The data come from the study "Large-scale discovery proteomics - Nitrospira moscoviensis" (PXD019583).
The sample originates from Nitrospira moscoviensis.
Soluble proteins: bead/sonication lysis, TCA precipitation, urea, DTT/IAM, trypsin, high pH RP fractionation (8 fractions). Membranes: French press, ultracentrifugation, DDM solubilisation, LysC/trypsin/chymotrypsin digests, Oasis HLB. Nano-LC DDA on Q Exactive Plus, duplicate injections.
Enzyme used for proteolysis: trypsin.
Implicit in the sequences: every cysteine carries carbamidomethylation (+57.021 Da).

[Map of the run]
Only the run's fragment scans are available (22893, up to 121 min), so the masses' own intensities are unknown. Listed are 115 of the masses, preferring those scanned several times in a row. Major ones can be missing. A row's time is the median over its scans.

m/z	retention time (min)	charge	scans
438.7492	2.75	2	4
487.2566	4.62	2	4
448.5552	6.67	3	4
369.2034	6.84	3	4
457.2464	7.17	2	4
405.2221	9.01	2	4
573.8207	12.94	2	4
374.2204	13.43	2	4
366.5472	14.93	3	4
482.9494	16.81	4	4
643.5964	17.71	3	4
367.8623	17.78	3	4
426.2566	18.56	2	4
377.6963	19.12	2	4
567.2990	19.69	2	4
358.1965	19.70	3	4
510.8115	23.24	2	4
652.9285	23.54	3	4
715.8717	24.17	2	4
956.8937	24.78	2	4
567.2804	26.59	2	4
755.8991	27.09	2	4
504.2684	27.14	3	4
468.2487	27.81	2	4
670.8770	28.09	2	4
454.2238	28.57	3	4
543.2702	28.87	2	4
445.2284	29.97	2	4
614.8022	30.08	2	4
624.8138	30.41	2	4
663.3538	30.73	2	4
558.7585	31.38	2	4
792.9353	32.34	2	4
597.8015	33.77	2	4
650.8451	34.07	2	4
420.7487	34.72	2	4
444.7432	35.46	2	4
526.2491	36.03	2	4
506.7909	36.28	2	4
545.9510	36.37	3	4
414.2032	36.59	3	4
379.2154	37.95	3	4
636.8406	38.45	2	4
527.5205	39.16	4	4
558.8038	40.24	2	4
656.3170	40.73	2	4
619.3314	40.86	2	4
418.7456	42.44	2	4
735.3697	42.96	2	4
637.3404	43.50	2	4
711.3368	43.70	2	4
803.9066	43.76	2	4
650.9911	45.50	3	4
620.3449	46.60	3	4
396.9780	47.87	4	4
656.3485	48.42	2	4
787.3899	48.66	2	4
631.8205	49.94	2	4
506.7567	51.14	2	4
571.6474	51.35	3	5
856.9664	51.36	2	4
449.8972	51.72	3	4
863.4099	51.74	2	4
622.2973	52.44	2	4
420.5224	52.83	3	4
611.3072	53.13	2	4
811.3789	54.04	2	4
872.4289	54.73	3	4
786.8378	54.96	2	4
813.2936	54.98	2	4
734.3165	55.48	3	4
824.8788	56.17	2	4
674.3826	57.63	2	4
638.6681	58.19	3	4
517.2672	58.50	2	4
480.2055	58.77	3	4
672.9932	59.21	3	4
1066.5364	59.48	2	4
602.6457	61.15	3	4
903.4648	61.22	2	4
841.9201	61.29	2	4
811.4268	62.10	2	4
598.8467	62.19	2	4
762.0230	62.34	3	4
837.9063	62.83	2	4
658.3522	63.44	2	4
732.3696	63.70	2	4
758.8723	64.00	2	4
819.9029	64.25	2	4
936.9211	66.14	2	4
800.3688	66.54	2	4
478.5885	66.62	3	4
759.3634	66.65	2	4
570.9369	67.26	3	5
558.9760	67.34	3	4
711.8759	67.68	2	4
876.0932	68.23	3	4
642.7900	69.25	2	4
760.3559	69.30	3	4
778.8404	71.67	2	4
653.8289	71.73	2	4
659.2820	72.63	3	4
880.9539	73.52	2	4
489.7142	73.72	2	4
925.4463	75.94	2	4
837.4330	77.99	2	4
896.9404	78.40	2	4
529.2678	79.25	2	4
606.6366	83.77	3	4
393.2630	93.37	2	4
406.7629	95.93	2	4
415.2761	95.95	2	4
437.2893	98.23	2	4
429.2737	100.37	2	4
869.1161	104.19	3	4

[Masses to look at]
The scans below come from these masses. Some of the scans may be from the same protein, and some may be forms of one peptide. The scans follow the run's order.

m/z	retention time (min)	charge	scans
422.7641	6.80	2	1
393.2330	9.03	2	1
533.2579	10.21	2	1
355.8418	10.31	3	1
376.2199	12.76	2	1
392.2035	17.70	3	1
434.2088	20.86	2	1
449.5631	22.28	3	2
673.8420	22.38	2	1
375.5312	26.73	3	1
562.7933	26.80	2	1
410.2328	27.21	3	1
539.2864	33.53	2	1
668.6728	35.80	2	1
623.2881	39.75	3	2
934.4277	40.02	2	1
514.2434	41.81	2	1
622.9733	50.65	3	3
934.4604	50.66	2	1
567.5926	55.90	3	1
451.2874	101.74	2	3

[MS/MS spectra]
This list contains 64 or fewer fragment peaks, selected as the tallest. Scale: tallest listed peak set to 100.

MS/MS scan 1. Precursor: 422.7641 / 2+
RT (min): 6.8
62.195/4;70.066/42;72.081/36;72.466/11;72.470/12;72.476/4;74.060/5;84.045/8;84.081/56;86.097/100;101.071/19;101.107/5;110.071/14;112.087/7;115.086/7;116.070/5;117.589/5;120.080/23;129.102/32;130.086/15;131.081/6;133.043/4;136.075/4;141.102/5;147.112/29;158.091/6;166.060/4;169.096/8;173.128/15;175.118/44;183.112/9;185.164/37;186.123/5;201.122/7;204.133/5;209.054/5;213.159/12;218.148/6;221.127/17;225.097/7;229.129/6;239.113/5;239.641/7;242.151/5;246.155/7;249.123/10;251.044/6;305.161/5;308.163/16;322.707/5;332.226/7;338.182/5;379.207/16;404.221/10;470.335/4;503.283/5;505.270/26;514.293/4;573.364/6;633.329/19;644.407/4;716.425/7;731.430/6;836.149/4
Interpretation: KGLSQLAK 80%
Fragment annotation: y1 (147.11); y2 (218.15); y7 (716.43); b2 (186.12); b5 (514.29); y1-H2O (129.10); y1-NH3 (130.09); y2-NH3 (201.12); b2-NH3 (169.10); a1 (101.11); imm(Q-NH3) (84.05); imm(K-NH3) (84.08); imm(L/I) (86.10); imm(Q) (101.07)

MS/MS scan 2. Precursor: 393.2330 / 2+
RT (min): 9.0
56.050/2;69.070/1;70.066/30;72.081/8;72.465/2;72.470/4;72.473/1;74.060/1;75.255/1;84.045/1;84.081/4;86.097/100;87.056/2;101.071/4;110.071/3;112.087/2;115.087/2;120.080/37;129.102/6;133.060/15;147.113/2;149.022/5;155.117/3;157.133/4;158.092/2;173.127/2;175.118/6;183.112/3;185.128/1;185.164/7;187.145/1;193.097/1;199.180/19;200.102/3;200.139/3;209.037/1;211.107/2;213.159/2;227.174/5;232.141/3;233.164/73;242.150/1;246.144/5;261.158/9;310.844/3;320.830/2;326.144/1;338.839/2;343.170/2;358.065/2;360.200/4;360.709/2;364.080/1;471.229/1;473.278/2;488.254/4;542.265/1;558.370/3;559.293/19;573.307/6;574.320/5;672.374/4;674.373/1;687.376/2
Interpretation: LLAQQGR 99%
Fragment annotation: y1 (175.12); y2 (232.14); y3 (360.20); y4 (488.25); y5 (559.29); y6 (672.37); b2 (227.17); y1-NH3 (158.09); y3-NH3 (343.17); y4-NH3 (471.23); y5-NH3 (542.27); a2 (199.18); imm(Q-NH3) (84.05); imm(L/I) (86.10); imm(Q) (101.07); imm(R-NH3) (112.09)

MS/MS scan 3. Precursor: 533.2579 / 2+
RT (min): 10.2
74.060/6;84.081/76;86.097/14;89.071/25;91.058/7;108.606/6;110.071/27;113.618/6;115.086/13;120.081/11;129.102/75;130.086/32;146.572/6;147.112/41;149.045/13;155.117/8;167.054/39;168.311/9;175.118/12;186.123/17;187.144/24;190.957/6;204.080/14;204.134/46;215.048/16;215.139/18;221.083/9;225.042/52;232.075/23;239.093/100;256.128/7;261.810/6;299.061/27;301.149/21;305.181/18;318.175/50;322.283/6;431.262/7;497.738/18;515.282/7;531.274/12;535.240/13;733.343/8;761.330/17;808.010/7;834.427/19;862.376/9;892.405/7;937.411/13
Interpretation: ACFRPETGK 99%
Fragment annotation: y1 (147.11); y2 (204.13); y3 (305.18); y5 (531.27); y7 (834.43); y8^2 (497.74); b2 (232.08); b4 (535.24); b6 (761.33); b7 (862.38); y1-H2O (129.10); y1-NH3 (130.09); y2-H2O (186.12); a2 (204.08); a6 (733.34); imm(T) (74.06); imm(K-NH3) (84.08); imm(F) (120.08)

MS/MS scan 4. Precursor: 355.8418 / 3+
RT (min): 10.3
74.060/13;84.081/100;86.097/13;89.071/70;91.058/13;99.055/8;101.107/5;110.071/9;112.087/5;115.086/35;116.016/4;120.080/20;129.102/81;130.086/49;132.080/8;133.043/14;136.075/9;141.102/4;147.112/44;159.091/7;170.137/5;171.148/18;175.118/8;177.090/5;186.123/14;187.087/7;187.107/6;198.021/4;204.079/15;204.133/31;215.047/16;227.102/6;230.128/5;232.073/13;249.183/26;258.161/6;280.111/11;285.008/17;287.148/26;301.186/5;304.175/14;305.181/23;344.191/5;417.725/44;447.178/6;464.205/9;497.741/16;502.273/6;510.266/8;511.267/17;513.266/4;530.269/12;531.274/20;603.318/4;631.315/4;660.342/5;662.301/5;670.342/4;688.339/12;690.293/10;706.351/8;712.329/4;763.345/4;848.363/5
Same neutral mass as scan 3, in a different charge state and at about the same time. The peaks in common include that scan's b2, y1, y2, y3, y5 and y8^2.
Interpretation: ACFRPETGK 99%
Fragment annotation: y1 (147.11); y1^2 (74.06); y2 (204.13); y3 (305.18); y5 (531.27); y6^2 (344.19); y7^2 (417.73); y8^2 (497.74); b2 (232.07); y1-H2O (129.10); y1-NH3 (130.09); y2-H2O (186.12); y2-NH3 (187.11); y5-H2O (513.27); y6-NH3 (670.34); a2 (204.08); internal CFR (464.21); internal FRPE (530.27); imm(K-NH3) (84.08); imm(K) (101.11); imm(R-NH3) (112.09); imm(F) (120.08); imm(C(cam)) (133.04)

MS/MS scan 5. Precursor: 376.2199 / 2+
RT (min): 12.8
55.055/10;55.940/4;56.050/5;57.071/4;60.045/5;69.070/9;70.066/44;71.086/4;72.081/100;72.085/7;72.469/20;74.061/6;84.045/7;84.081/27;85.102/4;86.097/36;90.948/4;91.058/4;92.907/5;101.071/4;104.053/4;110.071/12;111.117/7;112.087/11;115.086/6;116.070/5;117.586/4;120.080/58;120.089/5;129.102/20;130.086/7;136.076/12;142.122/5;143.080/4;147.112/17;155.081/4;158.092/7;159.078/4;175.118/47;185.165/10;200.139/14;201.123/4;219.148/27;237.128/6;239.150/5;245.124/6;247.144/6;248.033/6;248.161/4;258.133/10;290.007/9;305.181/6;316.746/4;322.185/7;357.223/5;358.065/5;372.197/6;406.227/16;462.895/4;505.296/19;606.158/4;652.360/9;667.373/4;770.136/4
Interpretation: VFVTGTK 99%
Fragment annotation: y1 (147.11); y2 (248.16); y3 (305.18); y4 (406.23); y5 (505.30); y6 (652.36); b2 (247.14); y1-H2O (129.10); y1-NH3 (130.09); a2 (219.15); imm(V) (72.08); imm(T) (74.06); imm(K-NH3) (84.08); imm(F) (120.08)

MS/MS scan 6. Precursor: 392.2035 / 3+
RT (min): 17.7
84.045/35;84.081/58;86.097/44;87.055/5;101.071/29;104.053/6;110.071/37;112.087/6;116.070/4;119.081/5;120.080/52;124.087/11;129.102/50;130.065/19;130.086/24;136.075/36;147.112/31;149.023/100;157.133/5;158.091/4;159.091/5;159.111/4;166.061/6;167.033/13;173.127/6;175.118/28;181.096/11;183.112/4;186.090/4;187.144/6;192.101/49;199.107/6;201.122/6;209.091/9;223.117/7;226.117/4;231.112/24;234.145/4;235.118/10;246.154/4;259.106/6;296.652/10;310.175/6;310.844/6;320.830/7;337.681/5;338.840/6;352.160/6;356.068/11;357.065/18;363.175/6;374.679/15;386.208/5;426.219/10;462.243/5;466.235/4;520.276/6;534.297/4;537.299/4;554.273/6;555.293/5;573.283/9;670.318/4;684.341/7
Interpretation: QFQPHQVYK 99%
Fragment annotation: y1 (147.11); y2 (310.18); y4 (537.30); y5^2 (337.68); y6^2 (386.21); y1-H2O (129.10); y1-NH3 (130.09); y4-NH3 (520.28); b2-NH3 (259.11); b6-H2O^2 (374.68); a1 (101.07); internal QPH (363.18); internal PHQV (462.24); imm(Q-NH3) (84.05); imm(K-NH3) (84.08); imm(H) (110.07); imm(F) (120.08); imm(Y) (136.08)

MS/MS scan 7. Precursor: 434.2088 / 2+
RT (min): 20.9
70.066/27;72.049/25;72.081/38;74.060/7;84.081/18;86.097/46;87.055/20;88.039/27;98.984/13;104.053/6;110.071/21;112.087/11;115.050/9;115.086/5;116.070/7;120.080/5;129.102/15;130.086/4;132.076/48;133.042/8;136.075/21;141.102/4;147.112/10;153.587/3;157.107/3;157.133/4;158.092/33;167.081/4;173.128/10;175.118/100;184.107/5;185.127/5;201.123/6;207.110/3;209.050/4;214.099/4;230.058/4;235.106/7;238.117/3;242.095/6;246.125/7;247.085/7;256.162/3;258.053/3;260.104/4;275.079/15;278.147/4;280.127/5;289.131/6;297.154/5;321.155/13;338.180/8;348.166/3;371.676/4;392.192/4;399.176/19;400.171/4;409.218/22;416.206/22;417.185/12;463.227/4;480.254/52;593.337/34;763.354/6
Interpretation: NCLAAYR 99%
Fragment annotation: y1 (175.12); y2 (338.18); y3 (409.22); y4 (480.25); y5 (593.34); b2 (275.08); y1-H2O (157.11); y1-NH3 (158.09); y2-NH3 (321.16); y3-NH3 (392.19); y4-NH3 (463.23); b2-NH3 (258.05); a1 (87.06); a2 (247.09); internal LA-CO (157.13); internal LA (185.13); internal AY-CO (207.11); internal AY (235.11); internal LAA (256.16); imm(L/I) (86.10); imm(R-NH3) (112.09); imm(C(cam)) (133.04); imm(Y) (136.08)

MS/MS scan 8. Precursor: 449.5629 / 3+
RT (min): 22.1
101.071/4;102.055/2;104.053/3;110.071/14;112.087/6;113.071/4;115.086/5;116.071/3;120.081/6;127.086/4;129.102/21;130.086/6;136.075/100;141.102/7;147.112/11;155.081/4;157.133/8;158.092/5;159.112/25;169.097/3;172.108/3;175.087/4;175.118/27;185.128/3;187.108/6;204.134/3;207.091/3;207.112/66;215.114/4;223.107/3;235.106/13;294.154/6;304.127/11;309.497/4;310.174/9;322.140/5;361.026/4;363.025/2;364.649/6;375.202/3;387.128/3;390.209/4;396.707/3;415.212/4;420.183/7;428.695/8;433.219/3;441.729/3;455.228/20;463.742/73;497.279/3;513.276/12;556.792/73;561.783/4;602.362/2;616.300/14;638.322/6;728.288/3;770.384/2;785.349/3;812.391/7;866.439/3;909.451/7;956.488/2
Interpretation: AYSVPGRPENTR 99%
Fragment annotation: y1 (175.12); y3 (390.21); y5 (616.30); y7^2 (415.21); y8^2 (463.74); y9^2 (513.28); y10^2 (556.79); y11^2 (638.32); b2 (235.11); b3 (322.14); y1-NH3 (158.09); y7-NH3 (812.39); y8-NH3 (909.45); y8-NH3^2 (455.23); b3-H2O (304.13); a2 (207.11); internal PG-CO (127.09); internal PG (155.08); internal SV-CO (159.11); internal SV-H2O (169.10); internal SV (187.11); imm(E) (102.06); imm(R-NH3) (112.09); imm(Y) (136.08)

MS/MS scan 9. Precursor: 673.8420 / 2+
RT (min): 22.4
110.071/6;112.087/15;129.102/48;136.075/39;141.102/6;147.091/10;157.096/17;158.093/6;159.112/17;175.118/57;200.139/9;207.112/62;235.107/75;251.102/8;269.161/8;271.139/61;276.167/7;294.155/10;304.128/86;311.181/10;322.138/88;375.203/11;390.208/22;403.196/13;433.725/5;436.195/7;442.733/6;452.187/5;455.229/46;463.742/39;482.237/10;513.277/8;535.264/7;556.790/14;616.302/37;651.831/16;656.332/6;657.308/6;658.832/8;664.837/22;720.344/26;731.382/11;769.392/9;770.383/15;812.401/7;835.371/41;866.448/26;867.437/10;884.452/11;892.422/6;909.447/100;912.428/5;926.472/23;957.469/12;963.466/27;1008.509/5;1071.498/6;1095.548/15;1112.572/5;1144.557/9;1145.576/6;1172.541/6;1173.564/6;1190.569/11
The same neutral mass as scan 8, in a different charge state and at about the same time. The peaks in common include scan 8's b2, b3, y1, y3, y5, y8^2, y9^2 and y10^2.
Interpretation: AYSVPGRPENTR 99%
Fragment annotation: y1 (175.12); y2 (276.17); y3 (390.21); y5 (616.30); y8 (926.47); y8^2 (463.74); y9^2 (513.28); y10 (1112.57); y10^2 (556.79); b2 (235.11); b3 (322.14); b7 (731.38); b9 (957.47); y1-NH3 (158.09); y7-NH3 (812.40); y8-NH3 (909.45); y8-NH3^2 (455.23); y9-NH3 (1008.51); y10-NH3 (1095.55); b3-H2O (304.13); b4-H2O (403.20); a2 (207.11); parent-H2O^2 (664.84); internal YS (251.10); internal PGR (311.18); imm(R-NH3) (112.09); imm(Y) (136.08)

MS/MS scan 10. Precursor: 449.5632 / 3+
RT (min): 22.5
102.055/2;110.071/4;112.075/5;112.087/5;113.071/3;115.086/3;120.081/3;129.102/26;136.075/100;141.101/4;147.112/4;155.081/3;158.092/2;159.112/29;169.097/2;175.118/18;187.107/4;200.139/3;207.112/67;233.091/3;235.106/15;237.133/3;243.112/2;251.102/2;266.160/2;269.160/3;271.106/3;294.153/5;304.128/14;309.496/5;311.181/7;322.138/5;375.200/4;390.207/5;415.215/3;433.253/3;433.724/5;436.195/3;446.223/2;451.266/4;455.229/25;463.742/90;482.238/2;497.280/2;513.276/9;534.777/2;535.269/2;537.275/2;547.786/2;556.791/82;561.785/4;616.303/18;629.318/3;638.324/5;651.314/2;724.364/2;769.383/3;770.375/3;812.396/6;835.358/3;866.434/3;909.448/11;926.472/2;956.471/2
The same precursor as scan 8 and at about the same time. Shared peaks include scan 8's y1, y3, y5, y7^2, y8^2, y9^2, y10^2 and y11^2.
Interpretation: AYSVPGRPENTR 99%
Fragment annotation: y1 (175.12); y3 (390.21); y5 (616.30); y7^2 (415.22); y8 (926.47); y8^2 (463.74); y9^2 (513.28); y10^2 (556.79); y11^2 (638.32); b2 (235.11); b3 (322.14); y1-NH3 (158.09); y7-NH3 (812.40); y8-NH3 (909.45); y8-NH3^2 (455.23); y10-H2O^2 (547.79); y11-H2O^2 (629.32); b3-H2O (304.13); a2 (207.11); internal PG (155.08); internal SV-CO (159.11); internal SV-H2O (169.10); internal SV (187.11); internal YS-H2O (233.09); internal YS (251.10); internal PGR (311.18); internal PGRPE (537.28); internal PGRPEN (651.31); imm(E) (102.06); imm(R-NH3) (112.09); imm(Y) (136.08)

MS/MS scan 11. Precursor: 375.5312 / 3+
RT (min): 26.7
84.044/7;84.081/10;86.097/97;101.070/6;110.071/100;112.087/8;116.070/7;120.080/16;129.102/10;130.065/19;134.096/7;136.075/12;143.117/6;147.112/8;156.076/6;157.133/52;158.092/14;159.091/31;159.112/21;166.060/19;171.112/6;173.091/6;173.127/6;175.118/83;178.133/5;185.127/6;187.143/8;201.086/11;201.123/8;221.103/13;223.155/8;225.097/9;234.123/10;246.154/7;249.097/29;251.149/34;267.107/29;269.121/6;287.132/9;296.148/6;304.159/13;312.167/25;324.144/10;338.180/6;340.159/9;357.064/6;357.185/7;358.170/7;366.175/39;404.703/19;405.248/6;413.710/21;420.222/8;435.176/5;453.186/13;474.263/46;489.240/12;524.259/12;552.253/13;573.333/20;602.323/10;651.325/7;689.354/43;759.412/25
Interpretation: VEHWVVAER 99%
Fragment annotation: y1 (175.12); y2 (304.16); y4 (474.26); y5 (573.33); y6 (759.41); b3 (366.18); b4 (552.25); b5 (651.33); y1-NH3 (158.09); y2-NH3 (287.13); y3-H2O (357.19); y3-NH3 (358.17); a2 (201.12); a3 (338.18); a4 (524.26); internal EHW-H2O (435.18); internal EHW (453.19); imm(E-H2O) (84.04); imm(H) (110.07); imm(R-NH3) (112.09); imm(W) (159.09)

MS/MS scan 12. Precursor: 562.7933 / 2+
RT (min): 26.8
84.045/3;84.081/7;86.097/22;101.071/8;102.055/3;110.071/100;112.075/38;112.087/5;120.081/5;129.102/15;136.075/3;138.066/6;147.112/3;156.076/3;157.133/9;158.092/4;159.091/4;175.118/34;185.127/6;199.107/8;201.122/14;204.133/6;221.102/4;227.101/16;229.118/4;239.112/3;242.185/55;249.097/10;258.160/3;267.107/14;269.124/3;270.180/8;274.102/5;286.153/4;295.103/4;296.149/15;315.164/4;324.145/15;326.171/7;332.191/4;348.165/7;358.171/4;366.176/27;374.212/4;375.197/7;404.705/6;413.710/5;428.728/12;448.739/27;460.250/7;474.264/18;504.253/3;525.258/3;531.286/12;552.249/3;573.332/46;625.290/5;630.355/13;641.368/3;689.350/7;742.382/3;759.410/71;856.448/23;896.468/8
Same neutral mass as scan 11, in a different charge state and at about the same time. Recurring here: that scan's b3, b4, y1, y4, y5 and y6.
Interpretation: VEHWVVAER 99%
Fragment annotation: y1 (175.12); y3 (375.20); y4 (474.26); y5 (573.33); y6 (759.41); y7 (896.47); y7^2 (448.74); b2 (229.12); b3 (366.18); b4 (552.25); y1-NH3 (158.09); y2-H2O (286.15); y3-NH3 (358.17); y6-NH3 (742.38); y8-H2O^2 (504.25); b3-H2O (348.17); a2 (201.12); internal EH-CO (239.11); internal EH-H2O (249.10); internal EH (267.11); internal VVA (270.18); internal HW-CO (296.15); internal HW (324.15); imm(E-H2O) (84.05); imm(E) (102.06); imm(H) (110.07); imm(R-NH3) (112.09); imm(W) (159.09)

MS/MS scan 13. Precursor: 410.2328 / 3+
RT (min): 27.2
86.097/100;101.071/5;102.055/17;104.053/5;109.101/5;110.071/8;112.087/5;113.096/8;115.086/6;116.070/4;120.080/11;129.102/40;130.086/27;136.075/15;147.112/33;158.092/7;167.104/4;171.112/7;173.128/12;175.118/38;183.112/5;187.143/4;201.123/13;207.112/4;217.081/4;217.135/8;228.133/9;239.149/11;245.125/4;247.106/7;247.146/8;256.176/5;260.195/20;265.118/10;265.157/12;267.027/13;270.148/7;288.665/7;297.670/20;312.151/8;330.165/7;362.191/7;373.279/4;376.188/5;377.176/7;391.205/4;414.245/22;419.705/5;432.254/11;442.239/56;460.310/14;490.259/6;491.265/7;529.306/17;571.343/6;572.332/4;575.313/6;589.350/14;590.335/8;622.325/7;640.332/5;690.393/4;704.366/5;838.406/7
Interpretation: VRGEPTESLLK 99%
Fragment annotation: y1 (147.11); y2 (260.20); y3 (373.28); y3^2 (187.14); y4 (460.31); y5 (589.35); y6 (690.39); b2 (256.18); b4 (442.24); b5^2 (270.15); b6 (640.33); y1-H2O (129.10); y1-NH3 (130.09); y5-H2O (571.34); y5-NH3 (572.33); b2-NH3 (239.15); b2-NH3^2 (120.08); b6-H2O (622.33); b7-H2O^2 (376.19); b8-H2O (838.41); b8-H2O^2 (419.71); a4 (414.25); internal SL-CO (173.13); internal SL-H2O (183.11); internal SL (201.12); internal ES (217.08); internal ESL-H2O (312.15); internal ESL (330.17); imm(L/I) (86.10); imm(E) (102.06); imm(R-NH3) (112.09)

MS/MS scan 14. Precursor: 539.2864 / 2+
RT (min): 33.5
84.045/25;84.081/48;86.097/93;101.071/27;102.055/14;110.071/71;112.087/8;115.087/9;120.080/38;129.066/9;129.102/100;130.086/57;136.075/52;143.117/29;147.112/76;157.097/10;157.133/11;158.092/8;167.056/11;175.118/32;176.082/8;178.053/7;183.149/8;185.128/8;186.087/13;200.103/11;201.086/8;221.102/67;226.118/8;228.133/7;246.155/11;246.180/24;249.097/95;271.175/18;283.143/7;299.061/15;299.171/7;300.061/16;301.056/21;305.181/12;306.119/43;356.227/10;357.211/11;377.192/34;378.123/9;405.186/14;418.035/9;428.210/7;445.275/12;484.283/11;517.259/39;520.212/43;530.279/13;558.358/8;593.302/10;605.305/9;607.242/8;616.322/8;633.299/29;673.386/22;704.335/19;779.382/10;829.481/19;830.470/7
Interpretation: (-17.03)-QHGVDLAQVK 99%
Fragment annotation: y1 (147.11); y2 (246.18); y4 (445.28); y5 (558.36); y6 (673.39); y8 (829.48); b2 (249.10); b3 (306.12); b4 (405.19); b5 (520.21); b6 (633.30); b7 (704.34); y1-H2O (129.10); y1-NH3 (130.09); y3-H2O (356.23); y3-NH3 (357.21); a1 (84.05); a2 (221.10); a4 (377.19); a6 (605.31); parent-H2O^2 (530.28); internal GV (157.10); internal LA-CO (157.13); internal LA (185.13); internal AQ (200.10); internal QV (228.13); internal AQV (299.17); internal DLAQ (428.21); imm(K-NH3) (84.08); imm(L/I) (86.10); imm(Q) (101.07); imm(H) (110.07)

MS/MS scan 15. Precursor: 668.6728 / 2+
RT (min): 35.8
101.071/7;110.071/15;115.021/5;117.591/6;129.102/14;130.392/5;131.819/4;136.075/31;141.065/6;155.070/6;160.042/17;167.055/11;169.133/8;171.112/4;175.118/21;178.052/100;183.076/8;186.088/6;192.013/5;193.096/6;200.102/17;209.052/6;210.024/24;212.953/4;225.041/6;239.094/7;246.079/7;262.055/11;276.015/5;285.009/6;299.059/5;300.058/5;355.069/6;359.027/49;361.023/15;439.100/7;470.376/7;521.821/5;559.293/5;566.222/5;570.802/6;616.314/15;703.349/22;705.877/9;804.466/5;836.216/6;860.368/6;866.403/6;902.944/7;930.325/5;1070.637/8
Interpretation: no confident match

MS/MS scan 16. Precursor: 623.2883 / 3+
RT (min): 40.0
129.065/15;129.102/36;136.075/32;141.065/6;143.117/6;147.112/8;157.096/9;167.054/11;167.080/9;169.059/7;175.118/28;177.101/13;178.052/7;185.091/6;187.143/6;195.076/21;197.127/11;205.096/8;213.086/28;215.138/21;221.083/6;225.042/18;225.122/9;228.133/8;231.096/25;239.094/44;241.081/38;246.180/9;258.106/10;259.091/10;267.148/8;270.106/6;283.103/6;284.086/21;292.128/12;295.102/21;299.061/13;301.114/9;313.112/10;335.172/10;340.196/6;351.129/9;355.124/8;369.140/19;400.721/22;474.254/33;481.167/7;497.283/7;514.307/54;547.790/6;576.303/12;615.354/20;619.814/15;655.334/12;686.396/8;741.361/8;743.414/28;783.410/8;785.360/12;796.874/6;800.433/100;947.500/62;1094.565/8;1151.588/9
Interpretation: EEQGDASGFFGGATPNKR 99%
Fragment annotation: y1 (175.12); y4 (514.31); y5 (615.35); y6 (686.40); y7 (743.41); y8 (800.43); y8^2 (400.72); y9 (947.50); y9^2 (474.25); y10 (1094.57); y10^2 (547.79); y11 (1151.59); y11^2 (576.30); y12^2 (619.81); y13^2 (655.33); y15^2 (741.36); b2 (259.09); y4-NH3 (497.28); y8-NH3 (783.41); y16-NH3^2 (796.87); b2-H2O (241.08); b3-H2O (369.14); a2 (231.10); internal GA (129.07); internal GF-CO (177.10); internal GF (205.10); internal EQ (258.11); internal SGF (292.13); internal QGD (301.11); internal PNK (340.20)

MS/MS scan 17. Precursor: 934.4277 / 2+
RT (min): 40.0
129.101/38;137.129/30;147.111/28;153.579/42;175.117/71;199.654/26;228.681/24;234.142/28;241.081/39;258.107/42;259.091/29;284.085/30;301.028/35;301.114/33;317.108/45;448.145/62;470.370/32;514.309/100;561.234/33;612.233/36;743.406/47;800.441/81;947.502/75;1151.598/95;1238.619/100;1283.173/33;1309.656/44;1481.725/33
Same neutral mass as scan 16, at another charge and at about the same time. Shared peaks include scan 16's b2, y1, y4, y7, y8, y9 and y11.
Interpretation: EEQGDASGFFGGATPNKR 99%
Fragment annotation: y1 (175.12); y4 (514.31); y7 (743.41); y8 (800.44); y9 (947.50); y11 (1151.60); y12 (1238.62); y13 (1309.66); y15 (1481.73); b2 (259.09); b2-H2O (241.08); b6-H2O (612.23); internal EQ (258.11); internal QGD (301.11)

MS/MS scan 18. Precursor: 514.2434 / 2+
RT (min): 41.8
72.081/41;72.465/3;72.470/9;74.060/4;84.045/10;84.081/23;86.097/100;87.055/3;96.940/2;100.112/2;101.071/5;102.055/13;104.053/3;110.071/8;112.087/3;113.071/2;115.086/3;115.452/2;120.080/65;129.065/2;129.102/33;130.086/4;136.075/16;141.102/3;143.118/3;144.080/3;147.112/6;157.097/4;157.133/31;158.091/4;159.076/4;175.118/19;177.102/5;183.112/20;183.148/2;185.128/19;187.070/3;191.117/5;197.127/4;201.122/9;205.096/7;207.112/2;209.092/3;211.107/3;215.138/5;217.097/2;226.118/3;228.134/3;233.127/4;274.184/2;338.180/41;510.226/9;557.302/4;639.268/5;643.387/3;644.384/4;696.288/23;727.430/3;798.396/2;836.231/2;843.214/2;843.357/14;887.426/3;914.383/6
Interpretation: LAFGEGDYR 99%
Fragment annotation: y1 (175.12); y2 (338.18); y4 (510.23); y5 (639.27); y6 (696.29); y7 (843.36); y8 (914.38); b2 (185.13); y1-NH3 (158.09); a2 (157.13); internal GE-CO (159.08); internal FG-CO (177.10); internal GE (187.07); internal FG (205.10); imm(E-H2O) (84.05); imm(L/I) (86.10); imm(E) (102.06); imm(R-NH3) (112.09); imm(F) (120.08); imm(Y) (136.08)

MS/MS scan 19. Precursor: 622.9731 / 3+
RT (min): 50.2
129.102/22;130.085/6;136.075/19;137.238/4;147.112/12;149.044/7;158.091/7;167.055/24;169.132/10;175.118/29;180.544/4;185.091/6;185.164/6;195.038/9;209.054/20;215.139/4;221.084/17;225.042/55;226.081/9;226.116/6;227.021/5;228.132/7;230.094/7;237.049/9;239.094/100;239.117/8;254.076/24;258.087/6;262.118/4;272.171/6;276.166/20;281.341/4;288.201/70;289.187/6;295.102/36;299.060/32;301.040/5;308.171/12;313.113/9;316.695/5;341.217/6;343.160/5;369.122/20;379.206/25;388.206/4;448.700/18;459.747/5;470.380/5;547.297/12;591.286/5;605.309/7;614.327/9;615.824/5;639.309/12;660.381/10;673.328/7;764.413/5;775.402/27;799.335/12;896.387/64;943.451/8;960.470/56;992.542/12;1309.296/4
Interpretation: AVHAPAIDPVPCYTAER 99%
Fragment annotation: y1 (175.12); y5 (639.31); y6 (799.34); y7 (896.39); y7^2 (448.70); b3 (308.17); b4 (379.21); b6 (547.30); b7 (660.38); b8 (775.40); b8^2 (388.21); y1-NH3 (158.09); imm(Y) (136.08)

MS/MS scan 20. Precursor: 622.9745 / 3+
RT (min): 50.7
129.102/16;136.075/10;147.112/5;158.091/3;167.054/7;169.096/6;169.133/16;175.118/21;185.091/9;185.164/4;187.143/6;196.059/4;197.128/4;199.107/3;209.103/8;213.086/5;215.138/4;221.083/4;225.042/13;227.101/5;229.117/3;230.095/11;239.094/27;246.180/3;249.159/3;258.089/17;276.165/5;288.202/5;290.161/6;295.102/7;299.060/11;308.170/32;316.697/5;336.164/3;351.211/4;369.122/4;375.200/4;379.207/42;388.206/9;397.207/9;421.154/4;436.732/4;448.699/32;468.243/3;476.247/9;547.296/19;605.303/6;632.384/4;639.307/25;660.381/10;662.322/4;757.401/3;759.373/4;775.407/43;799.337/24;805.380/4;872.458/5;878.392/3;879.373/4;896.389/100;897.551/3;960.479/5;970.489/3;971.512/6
The same precursor as scan 19 and at about the same time. Shared peaks include scan 19's b7, b8, b8^2, y1, y5, y6, y7 and y7^2.
Interpretation: AVHAPAIDPVPCYTAER 99%
Fragment annotation: y1 (175.12); y3 (375.20); y4 (476.25); y5 (639.31); y6 (799.34); y7 (896.39); y7^2 (448.70); b3 (308.17); b4 (379.21); b6 (547.30); b7 (660.38); b8 (775.41); b8^2 (388.21); b9 (872.46); b9^2 (436.73); y1-NH3 (158.09); b3-H2O (290.16); b8-H2O (757.40); a4 (351.21); a7 (632.38); internal AP (169.10); internal PV-CO (169.13); internal DP-CO (185.09); internal PV (197.13); internal HA (209.10); internal DP (213.09); internal ID (229.12); internal PC-CO (230.10); internal PC (258.09); internal PAID (397.21); internal PCY (421.15); imm(Y) (136.08)

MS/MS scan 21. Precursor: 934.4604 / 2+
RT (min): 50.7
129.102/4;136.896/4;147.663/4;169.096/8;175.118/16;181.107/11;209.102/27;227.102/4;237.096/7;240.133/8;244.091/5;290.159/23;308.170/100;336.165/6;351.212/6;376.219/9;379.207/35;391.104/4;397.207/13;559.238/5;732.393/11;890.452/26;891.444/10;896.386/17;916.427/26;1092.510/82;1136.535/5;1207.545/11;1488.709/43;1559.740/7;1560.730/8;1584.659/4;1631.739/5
Interpretation: AVHAPAIDPVPCYTAER selected as M+1 90%
Fragment annotation: y1 (175.12); y7 (896.39); y9 (1092.51); y10 (1207.55); y13 (1488.71); y14 (1559.74); b3 (308.17); b4 (379.21); b3-H2O (290.16); a4 (351.21); internal AP (169.10); internal HA-CO (181.11); internal HA (209.10); internal APA (240.13); internal PAID (397.21)

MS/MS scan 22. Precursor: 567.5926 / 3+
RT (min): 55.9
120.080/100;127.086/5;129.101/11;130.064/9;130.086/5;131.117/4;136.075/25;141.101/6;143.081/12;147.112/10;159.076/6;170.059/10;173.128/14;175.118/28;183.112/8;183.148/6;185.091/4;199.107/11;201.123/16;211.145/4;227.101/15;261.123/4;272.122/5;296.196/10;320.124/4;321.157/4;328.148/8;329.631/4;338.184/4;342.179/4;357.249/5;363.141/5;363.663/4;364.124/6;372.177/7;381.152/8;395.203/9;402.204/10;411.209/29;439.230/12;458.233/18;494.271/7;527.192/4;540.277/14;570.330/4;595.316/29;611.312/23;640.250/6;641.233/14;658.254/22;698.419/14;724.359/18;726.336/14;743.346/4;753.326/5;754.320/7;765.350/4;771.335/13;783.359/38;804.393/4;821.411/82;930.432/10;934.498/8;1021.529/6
Interpretation: QDHYNIFGDATTYR 99%
Fragment annotation: y1 (175.12); y2 (338.18); y3 (439.23); y4 (540.28); y5 (611.31); y6 (726.34); y7 (783.36); y8 (930.43); b3 (381.15); b5 (658.25); b5^2 (329.63); b6 (771.34); y2-NH3 (321.16); y7-H2O (765.35); b3-H2O (363.14); b3-NH3 (364.12); b4-NH3 (527.19); b5-H2O (640.25); b5-NH3 (641.23); b6-H2O (753.33); b6-NH3 (754.32); a6 (743.35); internal FGD (320.12); imm(F) (120.08); imm(Y) (136.08)
Looks chimeric with: LSLPETVYGR/2 at m/z 567.81, with b2 (201.12); y3 (395.20); y4 (494.27); y5 (595.32); y6 (724.36); y7 (821.41); y8 (934.50); y9 (1021.53)

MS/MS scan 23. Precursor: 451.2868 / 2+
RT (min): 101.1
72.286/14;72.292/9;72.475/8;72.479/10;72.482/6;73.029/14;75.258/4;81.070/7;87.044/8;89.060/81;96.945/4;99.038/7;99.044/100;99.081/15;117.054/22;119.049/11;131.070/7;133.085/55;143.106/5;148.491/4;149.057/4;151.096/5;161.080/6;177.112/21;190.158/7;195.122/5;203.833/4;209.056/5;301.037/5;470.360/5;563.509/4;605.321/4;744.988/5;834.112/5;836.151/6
Interpretation: no confident match

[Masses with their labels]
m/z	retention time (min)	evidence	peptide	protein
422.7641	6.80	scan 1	KGLSQLAK (uncertain)	Dihydrolipoamide acetyltransferase component of pyruvate dehydrogenase complex (A0A0K2G6E4), if the peptide is right
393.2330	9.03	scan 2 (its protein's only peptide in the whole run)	LLAQQGR	Putative Cytochrome c552 (A0A0K2GHW9) (rests on one peptide)
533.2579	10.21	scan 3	ACFRPETGK	Ferredoxin--NAD(+) reductase (A0A0K2GA10)
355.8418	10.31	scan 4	ACFRPETGK	Ferredoxin--NAD(+) reductase (A0A0K2GA10)
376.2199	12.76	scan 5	VFVTGTK	Ferredoxin--NAD(+) reductase (A0A0K2GA10)
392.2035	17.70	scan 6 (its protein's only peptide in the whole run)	QFQPHQVYK	Uncharacterized protein (A0A0K2GA80) (rests on one peptide)
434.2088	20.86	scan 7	NCLAAYR	Ferredoxin--NAD(+) reductase (A0A0K2GA10)
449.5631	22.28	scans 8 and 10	AYSVPGRPENTR	Putative Vitamin B12 transporter BtuB (A0A0K2GBC1)
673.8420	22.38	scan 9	AYSVPGRPENTR	Putative Vitamin B12 transporter BtuB (A0A0K2GBC1)
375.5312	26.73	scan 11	VEHWVVAER	Ferredoxin--NAD(+) reductase (A0A0K2GA10)
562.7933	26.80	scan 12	VEHWVVAER	Ferredoxin--NAD(+) reductase (A0A0K2GA10)
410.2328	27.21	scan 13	VRGEPTESLLK	STAS/SEC14 domain-containing protein (A0A0K2GCJ1)
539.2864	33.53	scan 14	(-17.03)-QHGVDLAQVK	Dihydrolipoamide acetyltransferase component of pyruvate dehydrogenase complex (A0A0K2G6E4)
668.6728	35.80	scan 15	no label	-
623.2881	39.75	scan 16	EEQGDASGFFGGATPNKR	Putative Vitamin B12 transporter BtuB (A0A0K2GBC1)
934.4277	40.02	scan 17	EEQGDASGFFGGATPNKR	Putative Vitamin B12 transporter BtuB (A0A0K2GBC1)
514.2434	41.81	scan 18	LAFGEGDYR	STAS/SEC14 domain-containing protein (A0A0K2GCJ1)
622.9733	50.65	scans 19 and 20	AVHAPAIDPVPCYTAER	Ferredoxin--NAD(+) reductase (A0A0K2GA10)
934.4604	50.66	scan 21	AVHAPAIDPVPCYTAER selected as M+1	Ferredoxin--NAD(+) reductase (A0A0K2GA10)
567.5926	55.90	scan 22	QDHYNIFGDATTYR	Putative Vitamin B12 transporter BtuB (A0A0K2GBC1)
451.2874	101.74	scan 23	no label	-

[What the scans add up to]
- Scans 3, 4, 5, 7, 11, 12, 19, 20 and 21: 5 peptides of Ferredoxin--NAD(+) reductase (NITMOv2_1384, A0A0K2GA10). These scans cover residues 79-104, 109-115, 413-421 and 474-480 of its 519 residues.
- Scans 8, 9, 10, 16, 17 and 22: 3 peptides of Putative Vitamin B12 transporter BtuB (NITMOv2_1830, A0A0K2GBC1). These scans cover residues 378-395, 421-434 and 565-576 of its 674 residues.
- Scans 13 and 18: 2 peptides of STAS/SEC14 domain-containing protein (NITMOv2_1897, A0A0K2GCJ1). These scans cover residues 18-28 and 93-101 of its 119 residues.